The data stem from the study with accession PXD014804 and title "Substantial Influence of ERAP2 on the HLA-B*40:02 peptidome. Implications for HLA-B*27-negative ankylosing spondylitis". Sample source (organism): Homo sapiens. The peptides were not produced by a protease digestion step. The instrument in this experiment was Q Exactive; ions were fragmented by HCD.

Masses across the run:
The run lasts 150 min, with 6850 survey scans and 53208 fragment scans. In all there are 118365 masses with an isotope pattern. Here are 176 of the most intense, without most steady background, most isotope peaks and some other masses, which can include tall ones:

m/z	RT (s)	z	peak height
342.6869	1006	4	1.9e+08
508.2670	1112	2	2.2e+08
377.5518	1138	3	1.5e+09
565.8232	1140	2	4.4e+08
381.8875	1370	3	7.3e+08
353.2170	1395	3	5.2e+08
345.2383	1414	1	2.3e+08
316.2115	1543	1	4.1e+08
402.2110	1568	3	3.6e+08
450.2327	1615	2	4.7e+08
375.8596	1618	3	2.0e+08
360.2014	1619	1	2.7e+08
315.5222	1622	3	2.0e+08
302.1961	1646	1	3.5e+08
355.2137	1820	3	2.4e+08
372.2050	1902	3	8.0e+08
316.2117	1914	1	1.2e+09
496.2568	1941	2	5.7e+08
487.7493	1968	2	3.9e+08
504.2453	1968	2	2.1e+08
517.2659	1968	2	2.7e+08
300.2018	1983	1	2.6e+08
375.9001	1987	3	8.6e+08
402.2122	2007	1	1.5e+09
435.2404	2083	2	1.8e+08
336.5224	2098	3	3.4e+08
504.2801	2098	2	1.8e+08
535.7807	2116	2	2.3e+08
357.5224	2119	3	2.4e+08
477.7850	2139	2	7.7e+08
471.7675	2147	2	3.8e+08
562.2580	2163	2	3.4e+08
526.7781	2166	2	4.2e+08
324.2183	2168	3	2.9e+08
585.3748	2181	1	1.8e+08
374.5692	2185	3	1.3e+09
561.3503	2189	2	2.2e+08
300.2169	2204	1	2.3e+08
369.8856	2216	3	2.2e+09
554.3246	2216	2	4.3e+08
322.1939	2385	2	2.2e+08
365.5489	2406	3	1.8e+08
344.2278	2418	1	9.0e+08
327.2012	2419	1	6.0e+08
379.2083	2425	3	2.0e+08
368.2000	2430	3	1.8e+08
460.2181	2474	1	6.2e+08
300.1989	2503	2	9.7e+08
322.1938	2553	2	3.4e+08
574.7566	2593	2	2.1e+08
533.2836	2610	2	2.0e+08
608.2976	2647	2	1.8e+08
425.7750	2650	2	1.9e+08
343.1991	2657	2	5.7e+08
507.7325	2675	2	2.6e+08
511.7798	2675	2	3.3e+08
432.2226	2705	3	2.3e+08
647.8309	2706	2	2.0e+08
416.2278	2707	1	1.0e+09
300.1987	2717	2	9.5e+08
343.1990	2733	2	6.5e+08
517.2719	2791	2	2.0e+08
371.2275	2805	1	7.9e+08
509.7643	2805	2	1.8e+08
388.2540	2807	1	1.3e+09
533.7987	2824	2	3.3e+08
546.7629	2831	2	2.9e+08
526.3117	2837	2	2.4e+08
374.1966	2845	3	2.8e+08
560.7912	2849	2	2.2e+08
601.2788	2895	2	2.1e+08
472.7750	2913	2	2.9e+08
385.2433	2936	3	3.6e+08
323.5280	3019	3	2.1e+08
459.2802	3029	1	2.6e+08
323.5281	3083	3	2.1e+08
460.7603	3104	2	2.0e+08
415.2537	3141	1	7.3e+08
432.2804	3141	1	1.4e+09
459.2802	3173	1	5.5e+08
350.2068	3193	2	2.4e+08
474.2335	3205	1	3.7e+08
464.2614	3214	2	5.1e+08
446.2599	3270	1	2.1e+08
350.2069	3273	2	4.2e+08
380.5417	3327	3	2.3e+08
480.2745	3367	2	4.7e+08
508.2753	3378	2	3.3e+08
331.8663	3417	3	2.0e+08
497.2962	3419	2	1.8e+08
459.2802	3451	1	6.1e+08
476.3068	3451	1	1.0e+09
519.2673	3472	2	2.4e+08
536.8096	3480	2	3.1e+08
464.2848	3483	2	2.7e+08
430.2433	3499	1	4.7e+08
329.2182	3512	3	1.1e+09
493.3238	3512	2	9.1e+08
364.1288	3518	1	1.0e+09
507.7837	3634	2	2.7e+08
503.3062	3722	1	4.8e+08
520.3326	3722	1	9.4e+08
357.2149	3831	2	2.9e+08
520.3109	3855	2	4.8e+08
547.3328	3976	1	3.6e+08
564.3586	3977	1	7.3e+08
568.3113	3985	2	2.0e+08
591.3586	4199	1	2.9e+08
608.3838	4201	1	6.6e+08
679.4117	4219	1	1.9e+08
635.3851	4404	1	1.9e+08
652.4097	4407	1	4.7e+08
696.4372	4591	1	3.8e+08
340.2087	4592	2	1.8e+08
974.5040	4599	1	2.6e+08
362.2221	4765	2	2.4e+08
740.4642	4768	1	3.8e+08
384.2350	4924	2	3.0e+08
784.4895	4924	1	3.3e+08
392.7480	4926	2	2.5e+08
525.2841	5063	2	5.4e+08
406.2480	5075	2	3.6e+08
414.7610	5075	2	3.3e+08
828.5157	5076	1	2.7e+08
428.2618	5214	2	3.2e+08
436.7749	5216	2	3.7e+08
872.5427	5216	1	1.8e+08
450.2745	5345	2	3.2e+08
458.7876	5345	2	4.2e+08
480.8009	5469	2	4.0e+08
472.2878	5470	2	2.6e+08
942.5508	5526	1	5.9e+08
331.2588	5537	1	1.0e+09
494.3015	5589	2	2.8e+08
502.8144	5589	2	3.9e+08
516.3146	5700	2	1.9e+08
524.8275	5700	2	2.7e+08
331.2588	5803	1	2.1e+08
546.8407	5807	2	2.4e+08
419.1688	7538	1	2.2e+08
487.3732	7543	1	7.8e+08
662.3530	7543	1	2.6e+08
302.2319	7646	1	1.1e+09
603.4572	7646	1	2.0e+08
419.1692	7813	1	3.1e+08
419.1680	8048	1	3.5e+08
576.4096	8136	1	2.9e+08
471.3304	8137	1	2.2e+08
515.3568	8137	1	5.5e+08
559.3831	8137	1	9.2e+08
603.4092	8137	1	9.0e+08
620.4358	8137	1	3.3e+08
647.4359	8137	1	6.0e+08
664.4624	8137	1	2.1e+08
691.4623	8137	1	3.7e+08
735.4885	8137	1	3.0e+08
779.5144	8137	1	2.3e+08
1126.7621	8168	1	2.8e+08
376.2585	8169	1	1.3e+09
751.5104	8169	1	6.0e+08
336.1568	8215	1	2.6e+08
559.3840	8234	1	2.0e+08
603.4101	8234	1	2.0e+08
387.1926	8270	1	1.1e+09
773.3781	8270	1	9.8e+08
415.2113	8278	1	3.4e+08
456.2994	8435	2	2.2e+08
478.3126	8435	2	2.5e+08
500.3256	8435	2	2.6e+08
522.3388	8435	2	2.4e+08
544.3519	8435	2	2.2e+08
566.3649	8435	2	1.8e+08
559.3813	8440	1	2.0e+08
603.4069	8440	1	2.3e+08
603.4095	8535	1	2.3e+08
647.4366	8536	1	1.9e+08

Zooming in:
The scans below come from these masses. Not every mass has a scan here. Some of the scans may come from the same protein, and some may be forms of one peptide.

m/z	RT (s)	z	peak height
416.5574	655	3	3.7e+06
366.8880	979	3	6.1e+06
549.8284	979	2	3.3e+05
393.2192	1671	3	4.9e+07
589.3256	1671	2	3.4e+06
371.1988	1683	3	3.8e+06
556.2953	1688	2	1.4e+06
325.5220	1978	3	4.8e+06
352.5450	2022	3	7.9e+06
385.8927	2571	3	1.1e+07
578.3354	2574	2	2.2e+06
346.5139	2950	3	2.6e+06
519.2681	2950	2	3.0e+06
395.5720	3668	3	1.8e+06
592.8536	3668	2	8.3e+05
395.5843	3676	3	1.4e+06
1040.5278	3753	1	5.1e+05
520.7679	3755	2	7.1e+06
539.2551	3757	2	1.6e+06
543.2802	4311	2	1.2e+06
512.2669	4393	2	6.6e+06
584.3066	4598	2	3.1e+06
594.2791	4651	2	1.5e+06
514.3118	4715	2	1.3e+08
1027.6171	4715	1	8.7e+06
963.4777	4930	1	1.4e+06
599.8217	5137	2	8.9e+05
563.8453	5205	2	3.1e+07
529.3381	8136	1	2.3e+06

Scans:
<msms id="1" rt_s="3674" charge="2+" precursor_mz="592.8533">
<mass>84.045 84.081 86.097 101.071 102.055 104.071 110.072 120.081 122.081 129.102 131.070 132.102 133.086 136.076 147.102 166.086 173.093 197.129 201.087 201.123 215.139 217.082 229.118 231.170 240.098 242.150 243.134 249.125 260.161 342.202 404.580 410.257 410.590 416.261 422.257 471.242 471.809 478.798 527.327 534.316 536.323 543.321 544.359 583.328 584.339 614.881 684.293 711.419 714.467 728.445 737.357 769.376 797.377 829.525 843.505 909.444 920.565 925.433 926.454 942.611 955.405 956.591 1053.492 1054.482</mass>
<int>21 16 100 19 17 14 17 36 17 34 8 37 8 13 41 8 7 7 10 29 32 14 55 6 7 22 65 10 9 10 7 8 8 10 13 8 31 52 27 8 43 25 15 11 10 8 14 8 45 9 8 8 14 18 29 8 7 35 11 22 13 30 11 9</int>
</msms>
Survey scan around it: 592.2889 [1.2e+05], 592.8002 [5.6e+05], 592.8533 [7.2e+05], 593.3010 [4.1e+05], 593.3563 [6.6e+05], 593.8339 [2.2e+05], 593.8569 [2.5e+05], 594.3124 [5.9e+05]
Top candidate: VELEGLKQRL
Est. probability: 98%
Labelled peaks:
84.045  immonium E-H2O
84.081  immonium K-NH3
86.097  immonium L/I
101.071  immonium Q
102.055  immonium E
132.102  y1
201.123  a2
229.118  b2
342.202  b3
416.261  y3
422.257  y7^2
471.242  b4
478.798  y8^2
527.327  y4-NH3
534.316  y9-H2O^2
543.321  y9^2
544.359  y4
584.339  precursor-NH3^2
714.467  y6
843.505  y7
956.591  y8

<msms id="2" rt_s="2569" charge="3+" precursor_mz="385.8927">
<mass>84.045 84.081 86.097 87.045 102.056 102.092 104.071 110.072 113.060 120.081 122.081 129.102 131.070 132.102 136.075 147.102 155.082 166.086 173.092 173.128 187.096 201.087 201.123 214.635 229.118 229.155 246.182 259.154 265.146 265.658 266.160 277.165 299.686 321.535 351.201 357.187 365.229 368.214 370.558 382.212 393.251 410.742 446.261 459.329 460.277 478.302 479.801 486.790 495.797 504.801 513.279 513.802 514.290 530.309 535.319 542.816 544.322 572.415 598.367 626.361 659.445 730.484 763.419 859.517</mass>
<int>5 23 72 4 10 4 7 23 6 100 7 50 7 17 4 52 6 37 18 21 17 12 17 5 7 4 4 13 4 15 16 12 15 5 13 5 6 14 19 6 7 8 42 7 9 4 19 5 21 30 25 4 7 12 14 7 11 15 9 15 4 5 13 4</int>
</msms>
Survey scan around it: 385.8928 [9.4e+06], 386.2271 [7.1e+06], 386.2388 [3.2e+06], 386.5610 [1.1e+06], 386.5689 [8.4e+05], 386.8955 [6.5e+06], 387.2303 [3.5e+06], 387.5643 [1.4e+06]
Top candidate: AERVGLHKVF
Est. probability: 99%
Labelled peaks:
84.045  immonium E-H2O
84.081  immonium K-NH3
86.097  immonium L/I
102.056  immonium E
110.072  immonium H
120.081  immonium F
166.086  y1
173.092  a2
201.087  b2
265.658  y4^2
266.160  int. HK
357.187  b3
365.229  int. HKV
382.212  b7^2
393.251  y3
446.261  b8^2
486.790  b9-H2O^2
495.797  b9^2
513.279  b5
530.309  y4
542.816  y9^2
598.367  a6
626.361  b6
763.419  b7

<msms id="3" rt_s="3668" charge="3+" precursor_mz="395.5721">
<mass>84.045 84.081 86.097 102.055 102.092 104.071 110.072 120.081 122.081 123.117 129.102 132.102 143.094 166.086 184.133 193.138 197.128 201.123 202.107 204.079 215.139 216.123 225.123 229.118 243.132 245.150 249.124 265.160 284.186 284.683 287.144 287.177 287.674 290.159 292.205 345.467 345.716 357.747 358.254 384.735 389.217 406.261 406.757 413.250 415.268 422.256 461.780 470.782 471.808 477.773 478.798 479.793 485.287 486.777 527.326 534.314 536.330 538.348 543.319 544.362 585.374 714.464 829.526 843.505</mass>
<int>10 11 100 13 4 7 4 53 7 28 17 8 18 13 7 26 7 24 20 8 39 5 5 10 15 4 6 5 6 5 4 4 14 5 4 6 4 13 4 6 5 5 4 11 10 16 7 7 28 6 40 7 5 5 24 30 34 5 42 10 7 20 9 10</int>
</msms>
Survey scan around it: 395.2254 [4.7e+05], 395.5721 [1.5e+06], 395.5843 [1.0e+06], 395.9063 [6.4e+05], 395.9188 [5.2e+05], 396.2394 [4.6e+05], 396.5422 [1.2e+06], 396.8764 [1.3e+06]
Same neutral mass as scan 1, at another charge and at about the same time. Recurring here: that scan's b2, y1, y4, y6, y7, y7^2, y8^2 and y9^2.
Top candidate: VELEGLKQRL
Est. probability: 99%
Labelled peaks:
84.045  immonium E-H2O
84.081  immonium K-NH3
86.097  immonium L/I
102.055  immonium E
132.102  y1
201.123  a2
229.118  b2
413.250  y7-H2O^2
422.256  y7^2
478.798  y8^2
527.326  y4-NH3
534.314  y9-H2O^2
543.319  y9^2
544.362  y4
714.464  y6
843.505  y7

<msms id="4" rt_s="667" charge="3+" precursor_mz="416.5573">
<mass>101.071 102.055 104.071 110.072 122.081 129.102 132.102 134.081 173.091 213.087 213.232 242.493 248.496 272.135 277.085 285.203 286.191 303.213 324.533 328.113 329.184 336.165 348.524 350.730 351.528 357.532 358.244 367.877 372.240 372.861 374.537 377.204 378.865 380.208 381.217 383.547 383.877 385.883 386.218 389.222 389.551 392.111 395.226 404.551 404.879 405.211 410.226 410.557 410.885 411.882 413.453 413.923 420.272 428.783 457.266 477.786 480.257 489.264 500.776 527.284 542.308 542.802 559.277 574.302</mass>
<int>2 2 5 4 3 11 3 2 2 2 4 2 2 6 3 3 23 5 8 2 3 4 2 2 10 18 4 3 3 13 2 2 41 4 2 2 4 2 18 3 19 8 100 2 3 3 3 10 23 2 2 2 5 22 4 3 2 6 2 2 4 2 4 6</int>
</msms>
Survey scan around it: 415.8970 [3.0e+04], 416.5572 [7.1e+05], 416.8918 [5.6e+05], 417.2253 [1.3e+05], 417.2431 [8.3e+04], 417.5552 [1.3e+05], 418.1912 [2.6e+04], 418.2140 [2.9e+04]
Top candidate: M[Oxidation]EDRRQRKL
Est. probability: 80%
Labelled peaks:
101.071  immonium Q
102.055  immonium E
132.102  y1
213.087  b2-CH4SO
277.085  b2
286.191  y6^3
324.533  y7^3
328.113  b3-CH4SO
350.730  y5^2
392.111  b3
395.226  precursor-CH4SO^3
410.557  precursor-H2O^3
410.885  precursor-NH3^3
420.272  y6-NH3^2
428.783  y6^2
477.786  y7-NH3^2
542.308  y8-NH3^2

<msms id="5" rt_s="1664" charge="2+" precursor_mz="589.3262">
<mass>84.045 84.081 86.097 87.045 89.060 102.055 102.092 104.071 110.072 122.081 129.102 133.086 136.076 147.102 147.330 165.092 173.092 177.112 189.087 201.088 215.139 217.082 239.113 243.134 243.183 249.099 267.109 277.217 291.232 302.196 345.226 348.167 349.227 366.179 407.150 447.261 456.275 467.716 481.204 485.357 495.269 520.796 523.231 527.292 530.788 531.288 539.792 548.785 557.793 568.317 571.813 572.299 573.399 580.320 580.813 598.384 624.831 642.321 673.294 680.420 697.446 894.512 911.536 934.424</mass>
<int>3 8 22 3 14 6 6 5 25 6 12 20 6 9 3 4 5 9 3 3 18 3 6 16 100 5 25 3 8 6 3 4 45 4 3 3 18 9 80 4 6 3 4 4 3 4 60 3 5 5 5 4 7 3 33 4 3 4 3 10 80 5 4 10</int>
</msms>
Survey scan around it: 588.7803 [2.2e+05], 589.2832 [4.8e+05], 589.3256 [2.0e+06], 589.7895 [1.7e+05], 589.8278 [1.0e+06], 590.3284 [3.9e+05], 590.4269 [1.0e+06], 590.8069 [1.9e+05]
Top candidate: HEVDPVRRAV
Est. probability: 99%
Labelled peaks:
84.045  immonium E-H2O
102.055  immonium E
110.072  immonium H
239.113  a2
249.099  b2-H2O
267.109  b2
345.226  y3
348.167  b3-H2O
349.227  y6^2
366.179  b3
456.275  y8^2
481.204  b4
495.269  b8^2
520.796  y9^2
530.788  b9^2
531.288  b9^2+i
580.320  precursor-H2O^2
580.813  precursor-NH3^2
680.420  y6-NH3
697.446  y6
894.512  y8-NH3
911.536  y8

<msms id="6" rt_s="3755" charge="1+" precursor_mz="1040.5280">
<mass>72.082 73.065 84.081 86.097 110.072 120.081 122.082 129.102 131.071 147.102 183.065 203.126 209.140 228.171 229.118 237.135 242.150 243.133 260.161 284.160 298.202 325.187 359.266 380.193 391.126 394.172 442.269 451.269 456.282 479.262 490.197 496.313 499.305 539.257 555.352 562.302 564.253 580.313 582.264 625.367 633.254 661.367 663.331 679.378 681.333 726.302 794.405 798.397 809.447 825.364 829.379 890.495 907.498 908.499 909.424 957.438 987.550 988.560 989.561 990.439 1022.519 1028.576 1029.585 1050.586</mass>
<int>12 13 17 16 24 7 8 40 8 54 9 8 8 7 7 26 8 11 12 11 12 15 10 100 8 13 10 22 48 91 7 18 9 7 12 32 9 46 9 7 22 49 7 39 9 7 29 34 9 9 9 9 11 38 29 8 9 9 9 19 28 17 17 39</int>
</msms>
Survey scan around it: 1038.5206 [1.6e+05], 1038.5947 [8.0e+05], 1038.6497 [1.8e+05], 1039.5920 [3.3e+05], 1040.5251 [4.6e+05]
Top candidate: LEHVTVDDL
Est. probability: 99%
Labelled peaks:
72.082  immonium V
86.097  immonium L/I
110.072  immonium H
209.140  int. HV-CO
229.118  y2-H2O
237.135  int. HV
243.133  b2
380.193  b3
451.269  a4
479.262  b4
562.302  b5-H2O
580.313  b5
661.367  b6-H2O
679.378  b6
794.405  b7
798.397  y7
909.424  b8
1022.519  precursor-H2O

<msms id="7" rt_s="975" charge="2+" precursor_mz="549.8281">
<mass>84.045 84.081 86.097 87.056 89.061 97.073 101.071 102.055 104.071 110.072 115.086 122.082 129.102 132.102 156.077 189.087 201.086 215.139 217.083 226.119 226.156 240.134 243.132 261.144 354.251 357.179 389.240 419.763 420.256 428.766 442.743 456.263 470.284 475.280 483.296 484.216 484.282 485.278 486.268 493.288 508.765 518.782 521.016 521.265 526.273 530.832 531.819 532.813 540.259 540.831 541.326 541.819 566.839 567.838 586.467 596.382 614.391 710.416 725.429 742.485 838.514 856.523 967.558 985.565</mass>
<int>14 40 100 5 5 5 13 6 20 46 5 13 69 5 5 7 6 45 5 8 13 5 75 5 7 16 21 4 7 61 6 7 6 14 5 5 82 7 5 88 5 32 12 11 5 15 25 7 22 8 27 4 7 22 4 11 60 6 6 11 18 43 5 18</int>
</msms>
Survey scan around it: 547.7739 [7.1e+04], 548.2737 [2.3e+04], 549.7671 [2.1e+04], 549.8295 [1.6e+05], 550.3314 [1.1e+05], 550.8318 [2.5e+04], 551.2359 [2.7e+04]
Top candidate: IENKPKKEL
Est. probability: 99%
Labelled peaks:
84.045  immonium E-H2O
84.081  immonium K-NH3
86.097  immonium L/I
87.056  immonium N
102.055  immonium E
132.102  y1
215.139  a2
226.156  int. KP
243.132  b2
261.144  y2
354.251  int. KPK
357.179  b3
389.240  y3
419.763  b7^2
420.256  y7-NH3^2
428.766  y7^2
475.280  b8-H2O^2
483.296  int. PKKE
484.282  b8^2
485.278  b4
493.288  y8^2
540.831  precursor-H2O^2
596.382  y5-H2O
614.391  y5
710.416  b6
742.485  y6
838.514  b7
856.523  y7
967.558  b8
985.565  y8

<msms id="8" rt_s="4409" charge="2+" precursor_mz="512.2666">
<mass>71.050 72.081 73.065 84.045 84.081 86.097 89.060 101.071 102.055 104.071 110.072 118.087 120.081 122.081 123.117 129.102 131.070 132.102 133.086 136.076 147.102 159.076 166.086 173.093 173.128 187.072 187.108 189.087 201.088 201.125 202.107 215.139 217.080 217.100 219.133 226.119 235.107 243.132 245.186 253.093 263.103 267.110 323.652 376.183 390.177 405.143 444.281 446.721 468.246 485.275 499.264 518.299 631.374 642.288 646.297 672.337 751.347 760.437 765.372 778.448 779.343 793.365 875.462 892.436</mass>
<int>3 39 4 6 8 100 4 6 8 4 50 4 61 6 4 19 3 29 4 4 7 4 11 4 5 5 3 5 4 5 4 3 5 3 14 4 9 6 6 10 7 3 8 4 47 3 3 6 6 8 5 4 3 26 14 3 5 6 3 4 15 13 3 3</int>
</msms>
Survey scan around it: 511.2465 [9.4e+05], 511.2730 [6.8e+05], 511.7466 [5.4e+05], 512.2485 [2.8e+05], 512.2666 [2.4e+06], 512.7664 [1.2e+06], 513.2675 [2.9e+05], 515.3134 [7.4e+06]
Top candidate: HDFIEHIL
Est. probability: 90%
Labelled peaks:
84.045  immonium E-H2O
86.097  immonium L/I
102.055  immonium E
110.072  immonium H
120.081  immonium F
132.102  y1
215.139  int. IE-CO
235.107  int. DF-CO
243.132  int. IE
245.186  y2
253.093  b2
263.103  int. DF
267.110  int. EH
390.177  b6^2
446.721  b7^2
642.288  b5
751.347  a6
779.343  b6
892.436  b7

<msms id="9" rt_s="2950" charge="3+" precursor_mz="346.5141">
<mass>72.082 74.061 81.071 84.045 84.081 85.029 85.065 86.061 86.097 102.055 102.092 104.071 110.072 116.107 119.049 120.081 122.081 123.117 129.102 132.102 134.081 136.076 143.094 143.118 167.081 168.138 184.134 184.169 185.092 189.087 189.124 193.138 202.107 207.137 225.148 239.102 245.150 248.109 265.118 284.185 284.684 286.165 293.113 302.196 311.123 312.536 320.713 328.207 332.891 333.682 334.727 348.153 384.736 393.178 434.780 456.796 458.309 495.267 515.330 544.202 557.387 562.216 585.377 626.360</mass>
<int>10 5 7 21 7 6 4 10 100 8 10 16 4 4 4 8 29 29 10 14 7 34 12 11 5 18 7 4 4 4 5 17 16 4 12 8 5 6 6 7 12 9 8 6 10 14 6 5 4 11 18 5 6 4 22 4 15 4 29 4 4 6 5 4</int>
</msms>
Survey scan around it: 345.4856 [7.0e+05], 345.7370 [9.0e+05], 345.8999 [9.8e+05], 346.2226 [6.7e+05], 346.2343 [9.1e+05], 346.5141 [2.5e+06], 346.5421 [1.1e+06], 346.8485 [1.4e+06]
Top candidate: YETEGIRGL
Est. probability: 99%
Labelled peaks:
74.061  immonium T
84.045  immonium E-H2O
86.097  immonium L/I
102.055  immonium E
132.102  y1
136.076  immonium Y
189.124  y2
265.118  a2
293.113  b2
458.309  y4
515.330  y5
562.216  b5-H2O
626.360  y6-H2O

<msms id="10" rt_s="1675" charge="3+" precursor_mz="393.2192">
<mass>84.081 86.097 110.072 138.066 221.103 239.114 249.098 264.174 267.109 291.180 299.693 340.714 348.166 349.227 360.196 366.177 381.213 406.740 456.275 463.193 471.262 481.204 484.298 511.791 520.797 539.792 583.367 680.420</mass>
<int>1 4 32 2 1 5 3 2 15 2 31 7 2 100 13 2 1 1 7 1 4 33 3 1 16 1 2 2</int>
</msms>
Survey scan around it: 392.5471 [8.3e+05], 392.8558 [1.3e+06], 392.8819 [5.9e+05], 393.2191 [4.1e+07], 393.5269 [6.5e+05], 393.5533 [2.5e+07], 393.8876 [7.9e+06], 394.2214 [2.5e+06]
Same neutral mass as scan 5, in a different charge state and at about the same time. The peaks in common include scan 5's b2, b3, b4, y6^2, y8^2 and y9^2.
Top candidate: HEVDPVRRAV
Est. probability: 90%
Labelled peaks:
110.072  immonium H
239.114  a2
249.098  b2-H2O
267.109  b2
340.714  y6-NH3^2
348.166  b3-H2O
349.227  y6^2
366.177  b3
406.740  y7^2
456.275  y8^2
463.193  b4-H2O
481.204  b4
484.298  y4-NH3
511.791  y9-H2O^2
520.797  y9^2
583.367  y5-NH3
680.420  y6-NH3

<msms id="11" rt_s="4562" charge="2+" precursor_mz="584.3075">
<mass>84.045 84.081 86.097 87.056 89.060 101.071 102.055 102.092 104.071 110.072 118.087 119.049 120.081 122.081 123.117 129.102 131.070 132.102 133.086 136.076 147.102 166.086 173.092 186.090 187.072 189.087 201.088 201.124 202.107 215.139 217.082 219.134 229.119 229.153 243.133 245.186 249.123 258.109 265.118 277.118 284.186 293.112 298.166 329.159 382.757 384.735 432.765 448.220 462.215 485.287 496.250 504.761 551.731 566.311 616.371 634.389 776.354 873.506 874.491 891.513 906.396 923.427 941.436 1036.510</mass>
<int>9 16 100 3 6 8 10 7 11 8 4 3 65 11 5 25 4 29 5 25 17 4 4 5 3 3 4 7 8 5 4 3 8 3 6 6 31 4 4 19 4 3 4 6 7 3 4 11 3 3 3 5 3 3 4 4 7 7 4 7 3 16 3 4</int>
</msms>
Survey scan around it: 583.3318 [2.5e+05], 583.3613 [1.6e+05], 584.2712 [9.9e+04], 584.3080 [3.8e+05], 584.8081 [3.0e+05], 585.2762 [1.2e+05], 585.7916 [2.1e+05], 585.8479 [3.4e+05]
Top candidate: FEQEKNFLI
Est. probability: 99%
Labelled peaks:
84.045  immonium E-H2O
84.081  immonium K-NH3
86.097  immonium L/I
87.056  immonium N
101.071  immonium Q
102.055  immonium E
120.081  immonium F
132.102  y1
245.186  y2
249.123  a2
258.109  int. EQ
277.118  b2
462.215  b7^2
634.389  y5
776.354  b6
906.396  b7-NH3
923.427  b7
1036.510  b8

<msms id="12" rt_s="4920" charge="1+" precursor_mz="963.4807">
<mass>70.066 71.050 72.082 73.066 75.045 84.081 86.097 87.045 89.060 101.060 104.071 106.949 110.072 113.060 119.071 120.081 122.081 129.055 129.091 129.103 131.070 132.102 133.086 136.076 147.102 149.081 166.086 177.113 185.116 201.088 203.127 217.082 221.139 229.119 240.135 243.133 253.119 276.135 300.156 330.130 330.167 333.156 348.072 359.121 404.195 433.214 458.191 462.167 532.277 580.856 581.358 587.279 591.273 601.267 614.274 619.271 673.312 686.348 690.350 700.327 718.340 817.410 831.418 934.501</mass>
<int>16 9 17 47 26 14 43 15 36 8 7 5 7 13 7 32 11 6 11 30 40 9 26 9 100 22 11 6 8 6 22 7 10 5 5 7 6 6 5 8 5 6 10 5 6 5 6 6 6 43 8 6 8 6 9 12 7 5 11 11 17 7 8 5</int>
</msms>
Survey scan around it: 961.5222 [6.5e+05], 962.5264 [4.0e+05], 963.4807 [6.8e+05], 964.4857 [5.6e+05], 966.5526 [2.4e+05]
Top candidate: AEEVNAFAL
Est. probability: 80%
Labelled peaks:
72.082  immonium V
86.097  immonium L/I
120.081  immonium F
132.102  y1
201.088  b2
330.130  b3
614.274  b6

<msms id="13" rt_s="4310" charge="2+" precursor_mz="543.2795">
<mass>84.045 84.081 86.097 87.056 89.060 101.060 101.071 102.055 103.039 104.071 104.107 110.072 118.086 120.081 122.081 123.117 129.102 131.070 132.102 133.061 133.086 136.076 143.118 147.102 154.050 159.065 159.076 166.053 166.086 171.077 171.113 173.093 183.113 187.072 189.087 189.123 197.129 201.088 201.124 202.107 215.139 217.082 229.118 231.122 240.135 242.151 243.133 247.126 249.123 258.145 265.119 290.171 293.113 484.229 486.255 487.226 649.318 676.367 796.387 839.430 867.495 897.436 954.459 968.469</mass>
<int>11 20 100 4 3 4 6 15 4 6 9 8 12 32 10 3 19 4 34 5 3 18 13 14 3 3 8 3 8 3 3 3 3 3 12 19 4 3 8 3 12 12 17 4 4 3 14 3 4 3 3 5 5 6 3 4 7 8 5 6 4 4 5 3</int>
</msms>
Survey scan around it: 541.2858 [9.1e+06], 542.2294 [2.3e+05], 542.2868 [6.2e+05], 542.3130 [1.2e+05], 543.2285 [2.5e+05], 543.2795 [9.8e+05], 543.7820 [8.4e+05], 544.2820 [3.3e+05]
Top candidate: KEISFAYEV
Est. probability: 70%
Labelled peaks:
84.045  immonium E-H2O
84.081  immonium K-NH3
86.097  immonium L/I
102.055  immonium E
118.086  y1
120.081  immonium F
136.076  immonium Y
229.118  y2-H2O
240.135  b2-H2O
247.126  y2
258.145  b2
676.367  b6
839.430  b7
968.469  b8

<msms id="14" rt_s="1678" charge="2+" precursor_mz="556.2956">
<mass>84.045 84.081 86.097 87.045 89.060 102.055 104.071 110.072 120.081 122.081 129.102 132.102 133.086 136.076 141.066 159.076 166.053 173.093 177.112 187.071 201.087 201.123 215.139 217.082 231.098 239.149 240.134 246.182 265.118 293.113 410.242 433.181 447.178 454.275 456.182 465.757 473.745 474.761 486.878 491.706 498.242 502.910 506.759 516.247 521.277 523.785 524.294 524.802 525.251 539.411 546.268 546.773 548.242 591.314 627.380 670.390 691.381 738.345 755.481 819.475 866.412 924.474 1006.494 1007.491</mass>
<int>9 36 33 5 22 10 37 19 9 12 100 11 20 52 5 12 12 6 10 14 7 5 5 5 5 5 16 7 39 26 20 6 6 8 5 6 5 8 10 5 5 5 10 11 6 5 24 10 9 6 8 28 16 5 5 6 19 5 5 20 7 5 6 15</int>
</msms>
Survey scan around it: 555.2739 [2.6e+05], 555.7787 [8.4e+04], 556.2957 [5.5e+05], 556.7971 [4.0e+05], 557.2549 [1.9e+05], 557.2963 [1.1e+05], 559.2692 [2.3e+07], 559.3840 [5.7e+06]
Top candidate: YEKGIM[Oxidation]QKV
Est. probability: 99%
Labelled peaks:
84.045  immonium E-H2O
84.081  immonium K-NH3
86.097  immonium L/I
102.055  immonium E
136.076  immonium Y
246.182  y2
265.118  a2
293.113  b2
410.242  y7^2
465.757  y8-H2O^2
474.761  y8^2
521.277  y4
524.294  precursor-CH4SO^2
591.314  b5
627.380  y6-CH4SO
691.381  y6
738.345  b6
755.481  y7-CH4SO
819.475  y7
866.412  b7

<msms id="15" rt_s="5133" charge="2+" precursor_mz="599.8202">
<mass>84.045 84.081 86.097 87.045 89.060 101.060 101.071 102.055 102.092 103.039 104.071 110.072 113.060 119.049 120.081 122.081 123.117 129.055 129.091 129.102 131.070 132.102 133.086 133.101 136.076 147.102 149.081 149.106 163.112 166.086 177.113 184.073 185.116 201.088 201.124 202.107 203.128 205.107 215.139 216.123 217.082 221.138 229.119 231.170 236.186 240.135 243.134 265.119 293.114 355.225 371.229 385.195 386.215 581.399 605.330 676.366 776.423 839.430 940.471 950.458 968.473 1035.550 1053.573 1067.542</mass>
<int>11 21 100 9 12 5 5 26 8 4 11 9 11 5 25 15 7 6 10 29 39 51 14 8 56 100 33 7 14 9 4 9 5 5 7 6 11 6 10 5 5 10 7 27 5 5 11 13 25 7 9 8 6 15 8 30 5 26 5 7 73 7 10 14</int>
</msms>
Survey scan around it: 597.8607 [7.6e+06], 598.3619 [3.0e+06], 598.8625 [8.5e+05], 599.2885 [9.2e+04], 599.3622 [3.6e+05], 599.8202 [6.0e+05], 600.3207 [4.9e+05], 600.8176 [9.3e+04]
Top candidate: KEISFAYEVL
Est. probability: 99%
Labelled peaks:
84.045  immonium E-H2O
84.081  immonium K-NH3
86.097  immonium L/I
102.055  immonium E
120.081  immonium F
132.102  y1
136.076  immonium Y
201.124  int. IS
215.139  int. EI-CO
229.119  int. EV
231.170  y2
240.135  b2-H2O
243.134  int. EI
265.119  int. YE-CO
293.114  int. YE
371.229  b3
605.330  b5
676.366  b6
839.430  b7
950.458  b8-H2O
968.473  b8
1067.542  b9

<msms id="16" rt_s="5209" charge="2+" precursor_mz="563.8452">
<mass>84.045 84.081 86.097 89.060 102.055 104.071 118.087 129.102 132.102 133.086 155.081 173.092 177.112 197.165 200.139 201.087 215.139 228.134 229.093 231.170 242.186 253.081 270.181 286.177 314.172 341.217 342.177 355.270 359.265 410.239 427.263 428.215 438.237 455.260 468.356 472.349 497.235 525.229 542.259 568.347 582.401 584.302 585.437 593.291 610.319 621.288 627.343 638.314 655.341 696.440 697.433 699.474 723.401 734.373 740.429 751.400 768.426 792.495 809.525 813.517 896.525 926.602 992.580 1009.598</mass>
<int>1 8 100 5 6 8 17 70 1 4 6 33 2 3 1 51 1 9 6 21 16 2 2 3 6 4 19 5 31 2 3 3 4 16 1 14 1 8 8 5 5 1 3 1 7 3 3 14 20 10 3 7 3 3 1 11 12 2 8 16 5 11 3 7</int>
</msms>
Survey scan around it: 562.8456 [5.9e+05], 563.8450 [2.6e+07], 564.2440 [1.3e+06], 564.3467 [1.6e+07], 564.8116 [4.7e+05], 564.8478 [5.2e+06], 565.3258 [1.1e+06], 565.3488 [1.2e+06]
Top candidate: AEINNIIKIV
Est. probability: 99%
Labelled peaks:
84.045  immonium E-H2O
84.081  immonium K-NH3
86.097  immonium L/I
102.055  immonium E
118.087  y1
173.092  a2
200.139  int. IN-CO
201.087  b2
228.134  int. IN
229.093  int. NN
231.170  y2
242.186  int. IK
286.177  a3
314.172  b3
341.217  int. NII
342.177  int. INN
355.270  int. IIK
359.265  y3
428.215  b4
455.260  int. INNI
468.356  int. IIKI
472.349  y4
525.229  b5-NH3
542.259  b5
585.437  y5
627.343  a6
638.314  b6-NH3
655.341  b6
699.474  y6
740.429  a7
751.400  b7-NH3
768.426  b7
813.517  y7
896.525  b8
926.602  y8
992.580  b9-NH3
1009.598  b9

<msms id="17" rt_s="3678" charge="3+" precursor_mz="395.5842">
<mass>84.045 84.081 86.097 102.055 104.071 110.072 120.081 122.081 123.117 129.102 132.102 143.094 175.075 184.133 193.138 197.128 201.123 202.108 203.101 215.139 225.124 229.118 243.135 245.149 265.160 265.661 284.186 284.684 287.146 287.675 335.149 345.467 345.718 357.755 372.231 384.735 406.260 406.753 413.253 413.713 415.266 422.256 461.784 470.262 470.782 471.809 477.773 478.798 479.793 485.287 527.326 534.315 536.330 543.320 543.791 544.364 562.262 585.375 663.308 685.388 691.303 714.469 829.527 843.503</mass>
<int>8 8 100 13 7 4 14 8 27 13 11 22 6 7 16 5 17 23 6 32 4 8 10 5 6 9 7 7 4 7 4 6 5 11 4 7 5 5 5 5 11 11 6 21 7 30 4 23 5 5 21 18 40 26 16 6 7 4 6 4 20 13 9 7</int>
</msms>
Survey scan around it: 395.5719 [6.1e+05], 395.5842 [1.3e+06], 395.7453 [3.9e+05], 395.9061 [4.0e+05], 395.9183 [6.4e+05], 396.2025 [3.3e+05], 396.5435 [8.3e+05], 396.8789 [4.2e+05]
Top candidate: IELDGKRIKL
Est. probability: 99%
Labelled peaks:
84.045  immonium E-H2O
84.081  immonium K-NH3
86.097  immonium L/I
102.055  immonium E
132.102  y1
215.139  a2
225.124  b2-H2O
243.135  b2
357.755  y6^2
406.260  y7-H2O^2
406.753  y7-NH3^2
415.266  y7^2
471.809  y8^2
527.326  b9^2
536.330  y9^2
829.527  y7

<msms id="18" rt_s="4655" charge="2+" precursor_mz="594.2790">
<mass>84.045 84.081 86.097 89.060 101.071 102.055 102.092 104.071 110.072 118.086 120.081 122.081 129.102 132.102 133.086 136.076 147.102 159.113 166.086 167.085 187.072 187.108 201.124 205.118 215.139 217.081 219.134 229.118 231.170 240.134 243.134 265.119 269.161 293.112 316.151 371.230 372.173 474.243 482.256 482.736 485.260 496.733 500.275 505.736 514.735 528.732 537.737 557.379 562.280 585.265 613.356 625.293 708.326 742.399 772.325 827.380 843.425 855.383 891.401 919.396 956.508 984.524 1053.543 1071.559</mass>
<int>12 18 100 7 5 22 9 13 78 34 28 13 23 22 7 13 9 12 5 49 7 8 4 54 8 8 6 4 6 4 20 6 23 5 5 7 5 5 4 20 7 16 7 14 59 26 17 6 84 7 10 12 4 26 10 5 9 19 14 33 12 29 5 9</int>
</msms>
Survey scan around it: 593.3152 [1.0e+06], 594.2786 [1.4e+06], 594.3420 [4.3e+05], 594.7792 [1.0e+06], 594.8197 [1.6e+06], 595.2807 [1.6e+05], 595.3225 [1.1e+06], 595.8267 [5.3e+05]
Top candidate: [Gln->pyro-Glu]-QEIRDM[Oxidation]FHL
Est. probability: 99%
Labelled peaks:
84.045  a1
86.097  immonium L/I
101.071  immonium Q
102.055  immonium E
110.072  immonium H
120.081  immonium F
132.102  y1
269.161  y2
474.243  y7^2
528.732  b8^2
562.280  precursor-CH4SO^2
625.293  b5
772.325  b6
891.401  a7
919.396  b7

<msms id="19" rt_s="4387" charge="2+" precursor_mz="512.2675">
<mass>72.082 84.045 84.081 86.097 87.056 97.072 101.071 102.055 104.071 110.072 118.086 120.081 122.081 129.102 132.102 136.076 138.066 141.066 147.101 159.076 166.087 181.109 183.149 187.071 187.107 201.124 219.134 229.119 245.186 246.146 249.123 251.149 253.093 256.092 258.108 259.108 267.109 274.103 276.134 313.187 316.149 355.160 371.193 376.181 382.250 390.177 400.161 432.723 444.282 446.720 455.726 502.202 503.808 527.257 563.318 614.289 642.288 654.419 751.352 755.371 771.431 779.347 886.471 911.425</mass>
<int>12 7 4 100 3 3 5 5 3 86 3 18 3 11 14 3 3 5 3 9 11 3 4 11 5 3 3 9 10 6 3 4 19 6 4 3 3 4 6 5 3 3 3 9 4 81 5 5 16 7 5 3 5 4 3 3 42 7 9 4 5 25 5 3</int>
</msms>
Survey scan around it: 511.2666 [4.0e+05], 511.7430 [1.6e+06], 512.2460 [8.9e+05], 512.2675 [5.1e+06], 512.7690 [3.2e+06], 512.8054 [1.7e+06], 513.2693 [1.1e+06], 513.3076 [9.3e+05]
Same precursor as scan 8 and at about the same time. The peaks in common include scan 8's b2, b5, b6, b6^2, b7^2, y1 and y2.
Top candidate: HDFIEHIL
Est. probability: 99%
Labelled peaks:
84.045  immonium E-H2O
86.097  immonium L/I
102.055  immonium E
110.072  immonium H
120.081  immonium F
132.102  y1
245.186  y2
251.149  int. HI
253.093  b2
267.109  int. EH
390.177  b6^2
400.161  b3
446.720  b7^2
527.257  int. FIEH
614.289  a5
642.288  b5
751.352  a6
779.347  b6
886.471  y7

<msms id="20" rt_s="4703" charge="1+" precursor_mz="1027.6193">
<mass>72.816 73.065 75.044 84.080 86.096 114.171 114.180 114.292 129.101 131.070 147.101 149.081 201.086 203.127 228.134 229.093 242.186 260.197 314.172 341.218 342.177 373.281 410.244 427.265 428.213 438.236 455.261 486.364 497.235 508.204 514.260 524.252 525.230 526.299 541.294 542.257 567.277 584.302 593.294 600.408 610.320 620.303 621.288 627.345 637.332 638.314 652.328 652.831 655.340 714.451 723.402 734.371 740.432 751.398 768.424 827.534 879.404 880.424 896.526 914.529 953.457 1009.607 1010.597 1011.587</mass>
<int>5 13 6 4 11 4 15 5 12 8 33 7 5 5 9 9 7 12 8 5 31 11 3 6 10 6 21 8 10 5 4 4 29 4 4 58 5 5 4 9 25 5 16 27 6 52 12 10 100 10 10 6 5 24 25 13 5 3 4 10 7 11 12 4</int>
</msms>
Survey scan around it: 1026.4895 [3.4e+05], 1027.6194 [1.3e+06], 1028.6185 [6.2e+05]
Compared with scan 16, the neutral mass is about 99.06 Da lighter. Recurring here: that scan's b2, b3, b4, b5, b6, b7 and b8. Moved by the same mass: scan 16's y3 to 260.197 (y2 here), y4 to 373.281 (y3 here), y5 to 486.364 (y4 here), y6 to 600.408 (y5 here), y7 to 714.451 (y6 here).
Top candidate: AEINNIIKI
Est. probability: 99%
Labelled peaks:
84.080  immonium K-NH3
86.096  immonium L/I
201.086  b2
228.134  int. IN
229.093  int. NN
242.186  y2-H2O
260.197  y2
314.172  b3
341.218  int. NII
342.177  int. INN
373.281  y3
428.213  b4
455.261  int. INNI
486.364  y4
514.260  a5
525.230  b5-NH3
542.257  b5
600.408  y5
627.345  a6
637.332  b6-H2O
638.314  b6-NH3
655.340  b6
714.451  y6
740.432  a7
751.398  b7-NH3
768.424  b7
827.534  y7
896.526  b8
1009.607  precursor-H2O
1010.597  precursor-NH3

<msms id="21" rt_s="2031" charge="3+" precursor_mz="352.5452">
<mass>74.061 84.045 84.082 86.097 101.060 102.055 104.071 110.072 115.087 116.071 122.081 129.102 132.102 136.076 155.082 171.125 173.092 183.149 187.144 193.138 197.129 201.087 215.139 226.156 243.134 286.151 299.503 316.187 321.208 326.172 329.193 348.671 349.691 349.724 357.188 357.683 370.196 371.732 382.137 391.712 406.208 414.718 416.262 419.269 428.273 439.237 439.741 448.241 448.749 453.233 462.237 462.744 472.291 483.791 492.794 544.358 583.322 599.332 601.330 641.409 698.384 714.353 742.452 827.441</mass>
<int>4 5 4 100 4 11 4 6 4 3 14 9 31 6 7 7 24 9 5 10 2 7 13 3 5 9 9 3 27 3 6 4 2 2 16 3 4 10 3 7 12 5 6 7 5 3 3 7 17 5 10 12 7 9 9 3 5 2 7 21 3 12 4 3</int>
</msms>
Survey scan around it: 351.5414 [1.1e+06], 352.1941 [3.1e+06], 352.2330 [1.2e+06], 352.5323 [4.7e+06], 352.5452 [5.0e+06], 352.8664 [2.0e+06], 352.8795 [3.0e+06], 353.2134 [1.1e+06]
Top candidate: AEITPKGRAL
Est. probability: 99%
Labelled peaks:
74.061  immonium T
84.045  immonium E-H2O
84.082  immonium K-NH3
86.097  immonium L/I
102.055  immonium E
132.102  y1
173.092  a2
187.144  int. IT-CO
197.129  int. IT-H2O
201.087  b2
215.139  int. IT
226.156  int. PK
243.134  int. EI
321.208  y6^2
371.732  y7^2
416.262  y4
419.269  y8-H2O^2
428.273  y8^2
483.791  y9-H2O^2
492.794  y9^2
544.358  y5
641.409  y6
742.452  y7

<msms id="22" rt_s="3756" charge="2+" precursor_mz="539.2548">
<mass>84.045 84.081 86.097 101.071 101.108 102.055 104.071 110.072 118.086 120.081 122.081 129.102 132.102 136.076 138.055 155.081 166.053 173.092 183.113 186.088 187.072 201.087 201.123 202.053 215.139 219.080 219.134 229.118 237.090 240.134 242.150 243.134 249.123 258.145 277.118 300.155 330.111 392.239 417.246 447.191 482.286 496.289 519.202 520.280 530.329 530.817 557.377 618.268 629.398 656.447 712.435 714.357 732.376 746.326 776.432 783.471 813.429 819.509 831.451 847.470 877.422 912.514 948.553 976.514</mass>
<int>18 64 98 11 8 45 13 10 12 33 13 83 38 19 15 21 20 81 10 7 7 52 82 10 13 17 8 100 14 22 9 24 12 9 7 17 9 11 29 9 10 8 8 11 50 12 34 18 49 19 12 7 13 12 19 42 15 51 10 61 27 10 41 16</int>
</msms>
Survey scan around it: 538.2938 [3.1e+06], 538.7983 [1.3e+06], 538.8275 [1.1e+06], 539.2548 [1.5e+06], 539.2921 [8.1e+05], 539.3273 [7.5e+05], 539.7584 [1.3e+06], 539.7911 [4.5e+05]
Top candidate: AESFM[Oxidation]HVQL
Est. probability: 90%
Labelled peaks:
84.045  immonium E-H2O
86.097  immonium L/I
101.071  immonium Q
102.055  immonium E
110.072  immonium H
120.081  immonium F
132.102  y1
173.092  a2
201.087  b2
240.134  y4-NH3^2
242.150  y2-H2O
243.134  y2-NH3
496.289  y4
519.202  int. SFM[Oxidation]H
813.429  y7-CH4SO
877.422  y7
Likely co-fragmented peptide: VEAM[Oxidation]VIREL [z=2] - b2 229.118, b3 300.155, y3 417.246, b4 447.191, y4 530.329, y5 629.398, y6 776.432, y7 847.470, y8 976.514

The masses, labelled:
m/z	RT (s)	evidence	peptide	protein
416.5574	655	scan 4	M[Oxidation]EDRRQRKL (uncertain)	TOP2A, if the peptide is right
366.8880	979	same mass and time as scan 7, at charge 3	IENKPKKEL	TOP2A
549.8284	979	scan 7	IENKPKKEL	TOP2A
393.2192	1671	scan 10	HEVDPVRRAV	CCND2
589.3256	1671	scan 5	HEVDPVRRAV	CCND2
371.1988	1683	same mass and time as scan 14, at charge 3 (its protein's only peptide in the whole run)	YEKGIM[Oxidation]QKV	ETV4 (or a close relative) (rests on one peptide)
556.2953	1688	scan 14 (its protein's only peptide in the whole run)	YEKGIM[Oxidation]QKV	ETV4 (or a close relative) (rests on one peptide)
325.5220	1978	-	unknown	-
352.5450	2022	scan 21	AEITPKGRAL	ENY2
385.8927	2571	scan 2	AERVGLHKVF	TOP2A
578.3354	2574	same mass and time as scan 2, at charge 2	AERVGLHKVF	TOP2A
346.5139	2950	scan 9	YETEGIRGL	MCM6
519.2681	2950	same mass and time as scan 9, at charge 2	YETEGIRGL	MCM6
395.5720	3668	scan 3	VELEGLKQRL	TOP2A
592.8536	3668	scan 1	VELEGLKQRL	TOP2A
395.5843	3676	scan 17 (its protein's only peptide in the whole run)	IELDGKRIKL	RAB8A (rests on one peptide)
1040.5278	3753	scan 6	LEHVTVDDL	ENY2
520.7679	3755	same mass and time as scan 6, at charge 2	LEHVTVDDL	ENY2
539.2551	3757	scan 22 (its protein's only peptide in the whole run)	AESFM[Oxidation]HVQL	COLGALT1 (rests on one peptide)
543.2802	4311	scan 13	KEISFAYEV (uncertain)	DNAJA2, if the peptide is right
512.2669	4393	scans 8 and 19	HDFIEHIL	CCND2
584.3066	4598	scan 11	FEQEKNFLI	SNX5
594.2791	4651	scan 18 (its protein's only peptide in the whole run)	[Gln->pyro-Glu]-QEIRDM[Oxidation]FHL	UCK1 (rests on one peptide)
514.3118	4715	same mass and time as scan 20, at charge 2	AEINNIIKI	TOP2A (or a close relative)
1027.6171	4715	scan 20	AEINNIIKI	TOP2A (or a close relative)
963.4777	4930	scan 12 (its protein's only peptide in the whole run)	AEEVNAFAL (uncertain)	CENPT, if the peptide is right (rests on one peptide)
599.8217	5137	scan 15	KEISFAYEVL	DNAJA2
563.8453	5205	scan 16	AEINNIIKIV	TOP2A (or a close relative)
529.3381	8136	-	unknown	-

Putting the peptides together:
- Scans 1, 2, 3, 7, 16 and 20: 5 peptides of DNA topoisomerase 2-alpha (TOP2A, P11388). These scans cover residues 505-514, 980-989, 1065-1073 and 1253-1262 of its 1531 residues. 2 of the peptides could also come from a close relative. Scan 4 may belong here too.
- Scans 5, 8, 10 and 19: 2 peptides of G1/S-specific cyclin-D2 (CCND2, P30279). These scans cover residues 6-15 and 157-164 of its 289 residues.
- Scans 6 and 21: 2 peptides of Transcription and mRNA export factor ENY2 (ENY2, Q9NPA8). These scans cover residues 59-67 and 69-78 of its 101 residues.